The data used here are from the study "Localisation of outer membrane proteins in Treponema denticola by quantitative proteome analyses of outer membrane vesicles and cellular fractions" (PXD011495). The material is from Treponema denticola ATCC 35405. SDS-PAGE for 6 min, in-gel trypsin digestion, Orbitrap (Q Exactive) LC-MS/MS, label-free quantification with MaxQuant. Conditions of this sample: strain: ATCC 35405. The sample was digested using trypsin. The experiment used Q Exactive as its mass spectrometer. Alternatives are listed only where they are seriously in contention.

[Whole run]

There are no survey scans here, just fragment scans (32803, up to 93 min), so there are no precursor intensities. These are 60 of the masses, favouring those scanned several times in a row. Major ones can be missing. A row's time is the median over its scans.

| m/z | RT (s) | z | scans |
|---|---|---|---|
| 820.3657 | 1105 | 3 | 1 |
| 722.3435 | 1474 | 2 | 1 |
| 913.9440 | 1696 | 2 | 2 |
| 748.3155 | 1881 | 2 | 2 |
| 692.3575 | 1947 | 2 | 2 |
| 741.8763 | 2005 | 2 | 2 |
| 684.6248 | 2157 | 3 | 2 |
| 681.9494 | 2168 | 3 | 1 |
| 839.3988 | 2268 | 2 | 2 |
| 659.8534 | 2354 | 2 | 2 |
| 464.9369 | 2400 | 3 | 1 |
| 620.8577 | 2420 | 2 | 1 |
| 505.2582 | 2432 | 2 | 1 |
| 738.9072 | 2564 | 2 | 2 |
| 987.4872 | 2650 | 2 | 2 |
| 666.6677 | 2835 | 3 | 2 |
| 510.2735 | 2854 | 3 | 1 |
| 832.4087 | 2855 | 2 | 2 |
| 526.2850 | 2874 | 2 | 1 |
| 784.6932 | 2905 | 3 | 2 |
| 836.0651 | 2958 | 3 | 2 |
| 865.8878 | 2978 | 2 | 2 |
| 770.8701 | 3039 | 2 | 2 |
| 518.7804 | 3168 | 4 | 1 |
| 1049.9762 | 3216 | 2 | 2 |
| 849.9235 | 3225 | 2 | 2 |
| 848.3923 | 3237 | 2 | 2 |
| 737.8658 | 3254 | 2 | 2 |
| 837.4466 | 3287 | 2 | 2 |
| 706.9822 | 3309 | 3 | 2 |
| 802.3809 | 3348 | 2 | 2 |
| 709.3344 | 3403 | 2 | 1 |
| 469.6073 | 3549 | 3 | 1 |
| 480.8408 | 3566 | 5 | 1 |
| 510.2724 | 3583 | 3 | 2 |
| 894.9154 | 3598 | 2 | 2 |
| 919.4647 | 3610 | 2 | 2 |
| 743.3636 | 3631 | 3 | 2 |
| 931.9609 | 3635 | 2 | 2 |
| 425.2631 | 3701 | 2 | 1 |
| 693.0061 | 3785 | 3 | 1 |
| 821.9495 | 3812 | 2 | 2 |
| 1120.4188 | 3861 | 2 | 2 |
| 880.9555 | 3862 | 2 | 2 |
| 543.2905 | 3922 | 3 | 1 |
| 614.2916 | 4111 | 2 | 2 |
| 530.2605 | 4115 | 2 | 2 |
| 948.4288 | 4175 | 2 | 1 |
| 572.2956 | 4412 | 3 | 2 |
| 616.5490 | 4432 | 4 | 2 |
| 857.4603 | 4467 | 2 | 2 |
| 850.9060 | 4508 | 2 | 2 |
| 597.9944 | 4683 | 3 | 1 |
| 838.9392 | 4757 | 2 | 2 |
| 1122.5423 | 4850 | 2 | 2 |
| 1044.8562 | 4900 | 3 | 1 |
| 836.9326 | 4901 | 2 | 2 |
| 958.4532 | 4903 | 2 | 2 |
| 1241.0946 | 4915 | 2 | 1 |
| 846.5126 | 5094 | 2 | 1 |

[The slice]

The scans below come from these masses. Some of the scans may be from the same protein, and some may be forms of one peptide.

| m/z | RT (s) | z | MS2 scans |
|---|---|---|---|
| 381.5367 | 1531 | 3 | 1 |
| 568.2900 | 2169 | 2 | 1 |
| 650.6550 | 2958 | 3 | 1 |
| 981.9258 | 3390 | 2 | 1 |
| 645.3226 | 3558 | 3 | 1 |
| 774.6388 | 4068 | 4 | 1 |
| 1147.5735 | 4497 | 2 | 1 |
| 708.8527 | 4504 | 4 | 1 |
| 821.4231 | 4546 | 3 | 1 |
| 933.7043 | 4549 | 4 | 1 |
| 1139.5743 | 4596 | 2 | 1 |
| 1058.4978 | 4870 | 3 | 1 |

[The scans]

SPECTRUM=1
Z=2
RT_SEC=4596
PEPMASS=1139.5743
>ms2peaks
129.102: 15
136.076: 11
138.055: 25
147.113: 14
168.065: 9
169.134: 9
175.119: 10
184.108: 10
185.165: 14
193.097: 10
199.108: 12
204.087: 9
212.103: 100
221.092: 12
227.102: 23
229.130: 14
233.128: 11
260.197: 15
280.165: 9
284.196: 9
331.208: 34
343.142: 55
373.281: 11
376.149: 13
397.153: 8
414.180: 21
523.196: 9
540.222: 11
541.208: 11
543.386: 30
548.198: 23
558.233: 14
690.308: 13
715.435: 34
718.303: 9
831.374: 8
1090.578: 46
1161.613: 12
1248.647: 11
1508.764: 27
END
Peptide call: LVPNMAGSPYSAPYDGDGLLLK 90%
Identified fragments: 147.11 y1; 260.20 y2; 373.28 y3; 543.39 y5; 715.44 y7; 1090.58 y10; 1161.61 y11; 1248.65 y12; 1508.76 y14; 129.10 y1-H2O; 185.17 a2; 284.20 internal GLL; 343.14 internal PNM; 376.15 internal PYD; 414.18 internal PNMA; 548.20 internal PYDGD; 558.23 internal PNMAGS; 136.08 immonium Y

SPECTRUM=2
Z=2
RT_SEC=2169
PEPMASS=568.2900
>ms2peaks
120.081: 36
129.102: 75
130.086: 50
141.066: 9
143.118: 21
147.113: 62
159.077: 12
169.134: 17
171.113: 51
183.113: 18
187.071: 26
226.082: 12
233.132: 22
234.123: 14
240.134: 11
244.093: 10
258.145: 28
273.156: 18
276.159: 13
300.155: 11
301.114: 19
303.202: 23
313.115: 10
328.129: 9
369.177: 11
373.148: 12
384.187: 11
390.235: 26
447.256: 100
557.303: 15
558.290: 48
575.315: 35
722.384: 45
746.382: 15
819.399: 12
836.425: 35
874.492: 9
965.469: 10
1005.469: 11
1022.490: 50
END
Peptide call: LGENFQGSGVK 99%
Identified fragments: 147.11 y1; 303.20 y3; 390.24 y4; 447.26 y5; 575.32 y6; 722.38 y7; 836.43 y8; 965.47 y9; 1022.49 y10; 171.11 b2; 300.16 b3; 129.10 y1-H2O; 130.09 y1-NH3; 557.30 y6-H2O; 558.29 y6-NH3; 819.40 y8-NH3; 1005.47 y10-NH3; 143.12 a2; 159.08 internal GE-CO; 187.07 internal GE; 226.08 internal EN-H2O; 244.09 internal EN; 301.11 internal GEN; 120.08 immonium F

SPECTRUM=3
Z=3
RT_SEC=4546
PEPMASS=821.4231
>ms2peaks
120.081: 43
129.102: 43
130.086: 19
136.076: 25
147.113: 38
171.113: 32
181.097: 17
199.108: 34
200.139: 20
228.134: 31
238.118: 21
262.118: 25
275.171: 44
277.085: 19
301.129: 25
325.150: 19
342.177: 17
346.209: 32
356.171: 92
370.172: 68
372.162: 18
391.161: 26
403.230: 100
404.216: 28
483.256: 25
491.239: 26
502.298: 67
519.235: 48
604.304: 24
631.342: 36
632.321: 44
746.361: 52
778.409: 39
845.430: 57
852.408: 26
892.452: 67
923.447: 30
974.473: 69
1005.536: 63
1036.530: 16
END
Peptide call: FAHYLNVEPTGNIINFEVGAGAK with an M+1 precursor 99%
Identified fragments: 147.11 y1; 275.17 y3; 346.21 y4; 403.23 y5; 502.30 y6; 631.34 y7; 778.41 y8; 892.45 y9; 1005.54 y10; 356.17 b3; 519.24 b4; 632.32 b5; 746.36 b6; 845.43 b7; 974.47 b8; 129.10 y1-H2O; 130.09 y1-NH3; 200.14 y2-H2O; 491.24 a4; 171.11 internal PT-CO; 181.10 internal PT-H2O; 199.11 internal PT; 228.13 internal LN; 262.12 internal NF; 301.13 internal HY; 370.17 internal PTGN; 391.16 internal NFE; 483.26 internal PTGNI; 120.08 immonium F; 136.08 immonium Y

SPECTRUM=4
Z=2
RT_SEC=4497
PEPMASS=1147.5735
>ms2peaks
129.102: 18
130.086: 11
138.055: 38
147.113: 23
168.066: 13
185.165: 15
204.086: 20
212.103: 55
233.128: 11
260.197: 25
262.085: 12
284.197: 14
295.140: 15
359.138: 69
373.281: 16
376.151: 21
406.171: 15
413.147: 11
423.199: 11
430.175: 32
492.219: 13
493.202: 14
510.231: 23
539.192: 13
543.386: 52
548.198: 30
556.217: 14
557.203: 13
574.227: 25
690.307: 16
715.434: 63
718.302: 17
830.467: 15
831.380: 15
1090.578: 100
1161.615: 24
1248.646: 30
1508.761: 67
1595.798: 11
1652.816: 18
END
Against scan 1, this peptide measures about 16.00 Da heavier. Shared peaks include that scan's y2, y3, y5, y7, y10, y11, y12 and y14.
Peptide call: LVPNM(ox)AGSPYSAPYDGDGLLLK 99%
Identified fragments: 147.11 y1; 260.20 y2; 373.28 y3; 543.39 y5; 715.43 y7; 830.47 y8; 1090.58 y10; 1161.62 y11; 1248.65 y12; 1508.76 y14; 1595.80 y15; 1652.82 y16; 129.10 y1-H2O; 130.09 y1-NH3; 185.17 a2; 212.10 internal PN; 262.09 internal NM(ox); 284.20 internal GLL; 359.14 internal PNM(ox); 376.15 internal PYD; 430.18 internal PNM(ox)A; 548.20 internal PYDGD; 574.23 internal PNM(ox)AGS

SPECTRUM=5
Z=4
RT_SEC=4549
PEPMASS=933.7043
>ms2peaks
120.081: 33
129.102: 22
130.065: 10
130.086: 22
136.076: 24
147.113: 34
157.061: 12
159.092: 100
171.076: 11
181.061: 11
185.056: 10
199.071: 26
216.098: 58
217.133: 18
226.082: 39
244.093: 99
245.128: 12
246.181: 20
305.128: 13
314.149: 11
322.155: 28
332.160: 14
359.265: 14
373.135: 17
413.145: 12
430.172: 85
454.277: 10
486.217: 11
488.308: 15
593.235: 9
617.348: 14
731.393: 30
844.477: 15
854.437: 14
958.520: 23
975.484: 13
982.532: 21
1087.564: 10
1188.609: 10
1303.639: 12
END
Peptide call: NEWYPLSRPSSEKPFSLSSSFDTENLNEELVK with an M+2 precursor 90%
Identified fragments: 147.11 y1; 246.18 y2; 359.27 y3; 488.31 y4; 617.35 y5; 731.39 y6; 844.48 y7; 958.52 y8; 1087.56 y9; 1188.61 y10; 1303.64 y11; 244.09 b2; 430.17 b3; 593.24 b4; 129.10 y1-H2O; 130.09 y1-NH3; 226.08 b2-H2O; 413.15 b3-NH3; 216.10 a2; 217.13 internal PF-CO; 245.13 internal PF; 314.15 internal PFS-H2O; 332.16 internal PFS; 373.14 internal NEE; 454.28 internal PLSR; 486.22 internal LNEE; 120.08 immonium F; 136.08 immonium Y; 159.09 immonium W

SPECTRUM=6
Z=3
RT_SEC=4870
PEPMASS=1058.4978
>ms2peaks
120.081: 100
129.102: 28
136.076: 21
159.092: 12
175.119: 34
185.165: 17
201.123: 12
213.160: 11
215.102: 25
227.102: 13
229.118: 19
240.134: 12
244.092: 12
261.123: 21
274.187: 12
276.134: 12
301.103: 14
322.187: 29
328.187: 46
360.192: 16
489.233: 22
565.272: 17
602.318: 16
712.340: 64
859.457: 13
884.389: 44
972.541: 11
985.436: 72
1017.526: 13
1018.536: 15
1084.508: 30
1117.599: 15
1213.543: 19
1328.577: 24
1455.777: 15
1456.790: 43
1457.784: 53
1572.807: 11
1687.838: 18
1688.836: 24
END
Peptide call: KEPYVEILTFSDFFQDEVTGDFGGEFR with an M+1 precursor 90%
Identified fragments: 175.12 y1; 322.19 y2; 565.27 y5; 712.34 y6; 884.39 y8; 985.44 y9; 1084.51 y10; 1213.54 y11; 1328.58 y12; 859.46 b7; 972.54 b8; 240.13 b2-H2O; 602.32 b10-NH3(2+); 201.12 internal VT; 227.10 internal EP; 229.12 internal VE; 244.09 internal QD; 261.12 internal PY; 276.13 internal FQ; 360.19 internal PYV; 489.23 internal EPYV; 120.08 immonium F; 136.08 immonium Y

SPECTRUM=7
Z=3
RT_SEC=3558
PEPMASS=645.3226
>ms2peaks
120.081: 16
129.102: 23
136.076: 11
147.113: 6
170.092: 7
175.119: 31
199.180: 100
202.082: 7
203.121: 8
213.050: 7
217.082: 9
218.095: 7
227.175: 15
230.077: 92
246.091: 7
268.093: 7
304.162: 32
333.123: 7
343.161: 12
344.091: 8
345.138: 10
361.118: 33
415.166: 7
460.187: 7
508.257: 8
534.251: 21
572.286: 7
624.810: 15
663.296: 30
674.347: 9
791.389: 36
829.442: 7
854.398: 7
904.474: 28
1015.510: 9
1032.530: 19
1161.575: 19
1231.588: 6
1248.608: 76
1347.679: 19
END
Peptide call: LIDNMVSEQLKETEER 99%
Identified fragments: 175.12 y1; 304.16 y2; 534.25 y4; 663.30 y5; 791.39 y6; 904.47 y7; 1032.53 y8; 1161.58 y9; 1248.61 y10; 624.81 y10(2+); 1347.68 y11; 674.35 y11(2+); 854.40 y14(2+); 227.18 b2; 1015.51 y8-NH3; 508.26 y8-NH3(2+); 572.29 y9-H2O(2+); 1231.59 y10-NH3; 199.18 a2; 202.08 internal DN-CO; 217.08 internal SE; 218.10 internal NM-CO; 230.08 internal DN; 246.09 internal NM; 343.16 internal IDN; 361.12 internal DNM; 460.19 internal DNMV

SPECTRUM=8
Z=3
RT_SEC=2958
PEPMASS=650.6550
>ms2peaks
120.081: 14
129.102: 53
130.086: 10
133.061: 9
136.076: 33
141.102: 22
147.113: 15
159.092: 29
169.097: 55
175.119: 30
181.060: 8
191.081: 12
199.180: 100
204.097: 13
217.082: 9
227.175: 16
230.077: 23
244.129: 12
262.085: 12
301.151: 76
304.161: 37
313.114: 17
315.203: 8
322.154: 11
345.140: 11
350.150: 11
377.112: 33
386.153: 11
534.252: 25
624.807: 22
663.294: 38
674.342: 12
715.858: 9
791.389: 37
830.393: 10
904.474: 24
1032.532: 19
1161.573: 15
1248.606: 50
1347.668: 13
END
Against scan 7, this peptide measures about 16.00 Da heavier. The peaks in common include that scan's y6, y7, y8, y9, y10, y10(2+), y11 and y11(2+).
Peptide call: LIDNM(ox)VSEQLKETEER 99%
Identified fragments: 175.12 y1; 304.16 y2; 534.25 y4; 663.29 y5; 791.39 y6; 904.47 y7; 1032.53 y8; 1161.57 y9; 1248.61 y10; 624.81 y10(2+); 1347.67 y11; 674.34 y11(2+); 227.18 b2; 199.18 a2; 217.08 internal SE; 230.08 internal DN; 262.09 internal NM(ox); 345.14 internal SEQ; 377.11 internal DNM(ox)

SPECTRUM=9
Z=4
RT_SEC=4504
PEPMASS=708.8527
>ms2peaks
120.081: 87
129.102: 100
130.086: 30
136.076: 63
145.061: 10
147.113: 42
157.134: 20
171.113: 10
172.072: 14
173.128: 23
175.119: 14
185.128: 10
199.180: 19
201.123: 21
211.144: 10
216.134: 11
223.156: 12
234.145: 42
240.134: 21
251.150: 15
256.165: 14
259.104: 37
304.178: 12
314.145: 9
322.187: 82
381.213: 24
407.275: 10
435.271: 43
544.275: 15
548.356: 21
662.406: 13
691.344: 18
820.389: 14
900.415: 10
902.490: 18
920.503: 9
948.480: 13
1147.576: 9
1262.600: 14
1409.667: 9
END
Peptide call: ALHIINNGSISGNMFDAQKEFYFSK with an M+1 precursor 98%
Identified fragments: 147.11 y1; 234.15 y2; 381.21 y3; 544.28 y4; 691.34 y5; 820.39 y6; 948.48 y7; 1147.58 y9; 1262.60 y10; 1409.67 y11; 185.13 b2; 322.19 b3; 435.27 b4; 548.36 b5; 662.41 b6; 920.50 b9; 129.10 y1-H2O; 130.09 y1-NH3; 216.13 y2-H2O; 304.18 b3-H2O; 902.49 b9-H2O; 157.13 a2; 407.28 a4; 145.06 internal GS; 172.07 internal NG; 173.13 internal SI-CO; 201.12 internal SI; 223.16 internal LH-CO; 251.15 internal LH; 259.10 internal NGS; 120.08 immonium F; 136.08 immonium Y

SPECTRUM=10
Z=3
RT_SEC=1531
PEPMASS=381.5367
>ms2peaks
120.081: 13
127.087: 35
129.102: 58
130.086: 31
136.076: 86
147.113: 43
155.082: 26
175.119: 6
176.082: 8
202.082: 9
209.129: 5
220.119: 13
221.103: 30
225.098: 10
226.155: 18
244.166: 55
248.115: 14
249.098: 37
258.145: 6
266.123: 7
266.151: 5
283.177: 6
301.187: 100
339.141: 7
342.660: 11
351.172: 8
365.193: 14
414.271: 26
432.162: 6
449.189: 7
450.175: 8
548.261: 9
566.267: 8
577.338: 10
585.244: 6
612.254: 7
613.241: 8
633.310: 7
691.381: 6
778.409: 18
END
Peptide call: VQHSNYLGPK 99%
Identified fragments: 147.11 y1; 244.17 y2; 301.19 y3; 414.27 y4; 577.34 y5; 691.38 y6; 778.41 y7; 365.19 b3; 566.27 b5; 129.10 y1-H2O; 130.09 y1-NH3; 226.16 y2-H2O; 283.18 y3-H2O; 548.26 b5-H2O; 127.09 internal GP-CO; 155.08 internal GP; 202.08 internal SN; 225.10 internal HS; 266.12 internal QH; 339.14 internal HSN; 136.08 immonium Y

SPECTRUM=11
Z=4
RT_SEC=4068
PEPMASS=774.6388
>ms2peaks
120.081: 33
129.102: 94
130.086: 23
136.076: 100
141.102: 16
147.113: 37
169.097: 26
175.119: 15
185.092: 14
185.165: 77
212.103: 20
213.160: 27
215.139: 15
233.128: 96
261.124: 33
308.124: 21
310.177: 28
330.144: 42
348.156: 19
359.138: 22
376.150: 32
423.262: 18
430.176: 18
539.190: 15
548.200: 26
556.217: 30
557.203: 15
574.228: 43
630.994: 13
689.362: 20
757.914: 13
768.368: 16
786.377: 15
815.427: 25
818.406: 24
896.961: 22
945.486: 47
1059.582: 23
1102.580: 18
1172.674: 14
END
Peptide call: LVPNM(ox)AGSPYSAPYDGDGLLLKEHELYK with an M+2 precursor 90%
Identified fragments: 147.11 y1; 310.18 y2; 423.26 y3; 689.36 y5; 818.41 y6; 1059.58 y8; 1172.67 y9; 757.91 y13(2+); 815.43 y14(2+); 896.96 y15(2+); 945.49 y16(2+); 213.16 b2; 786.38 b8; 129.10 y1-H2O; 130.09 y1-NH3; 768.37 b8-H2O; 185.17 a2; 141.10 internal AP-CO; 169.10 internal AP; 185.09 internal SP; 212.10 internal PN; 233.13 internal PY-CO; 261.12 internal PY; 330.14 internal SPY-H2O; 348.16 internal SPY; 359.14 internal PNM(ox); 376.15 internal PYD; 430.18 internal PNM(ox)A; 548.20 internal PYDGD; 574.23 internal PNM(ox)AGS; 136.08 immonium Y

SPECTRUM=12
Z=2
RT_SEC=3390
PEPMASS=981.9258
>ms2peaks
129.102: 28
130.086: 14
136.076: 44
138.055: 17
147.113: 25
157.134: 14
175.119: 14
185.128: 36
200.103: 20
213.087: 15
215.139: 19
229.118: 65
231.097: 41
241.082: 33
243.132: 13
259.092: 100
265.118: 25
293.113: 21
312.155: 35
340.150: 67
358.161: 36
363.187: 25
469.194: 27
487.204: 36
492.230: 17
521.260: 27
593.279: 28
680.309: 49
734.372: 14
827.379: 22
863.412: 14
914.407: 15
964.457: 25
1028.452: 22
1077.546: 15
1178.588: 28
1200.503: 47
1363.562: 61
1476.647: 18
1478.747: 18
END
Peptide call: EEVEIYGDNSFSTESEK 99%
Identified fragments: 147.11 y1; 363.19 y3; 492.23 y4; 593.28 y5; 680.31 y6; 827.38 y7; 914.41 y8; 1028.45 y9; 1200.50 y11; 1363.56 y12; 1476.65 y13; 259.09 b2; 358.16 b3; 487.20 b4; 129.10 y1-H2O; 130.09 y1-NH3; 241.08 b2-H2O; 340.15 b3-H2O; 469.19 b4-H2O; 231.10 a2; 215.14 internal EI-CO; 229.12 internal EV; 243.13 internal EI; 136.08 immonium Y

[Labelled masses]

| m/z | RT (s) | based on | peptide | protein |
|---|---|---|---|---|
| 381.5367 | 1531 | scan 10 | VQHSNYLGPK | Modulator of DNA gyrase family protein (Q73N46) |
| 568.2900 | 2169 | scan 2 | LGENFQGSGVK | Modulator of DNA gyrase family protein (Q73N46) |
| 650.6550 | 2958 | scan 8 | LIDNM(ox)VSEQLKETEER | Modulator of DNA gyrase family protein (Q73N46) |
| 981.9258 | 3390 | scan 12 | EEVEIYGDNSFSTESEK | Modulator of DNA gyrase family protein (Q73N46) |
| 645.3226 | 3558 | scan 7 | LIDNMVSEQLKETEER | Modulator of DNA gyrase family protein (Q73N46) |
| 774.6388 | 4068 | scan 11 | LVPNM(ox)AGSPYSAPYDGDGLLLKEHELYK with an M+2 precursor | Modulator of DNA gyrase family protein (Q73N46) |
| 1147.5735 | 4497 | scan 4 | LVPNM(ox)AGSPYSAPYDGDGLLLK | Modulator of DNA gyrase family protein (Q73N46) |
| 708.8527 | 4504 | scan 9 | ALHIINNGSISGNMFDAQKEFYFSK with an M+1 precursor | Modulator of DNA gyrase family protein (Q73N46) |
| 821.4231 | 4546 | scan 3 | FAHYLNVEPTGNIINFEVGAGAK with an M+1 precursor | Modulator of DNA gyrase family protein (Q73N46) |
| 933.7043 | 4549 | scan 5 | NEWYPLSRPSSEKPFSLSSSFDTENLNEELVK with an M+2 precursor | Modulator of DNA gyrase family protein (Q73N46) |
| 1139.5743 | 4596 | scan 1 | LVPNMAGSPYSAPYDGDGLLLK | Modulator of DNA gyrase family protein (Q73N46) |
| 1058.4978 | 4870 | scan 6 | KEPYVEILTFSDFFQDEVTGDFGGEFR with an M+1 precursor | Modulator of DNA gyrase family protein (Q73N46) |

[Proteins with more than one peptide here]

- Scans 1, 2, 3, 4, 5, 6, 7, 8, 9, 10, 11 and 12: 10 peptides of Modulator of DNA gyrase family protein (TDE_1310, Q73N46). These scans cover residues 96-127, 184-216, 262-272, 280-307, 320-342, 349-375, 384-408 and 411-420 of its 432 residues.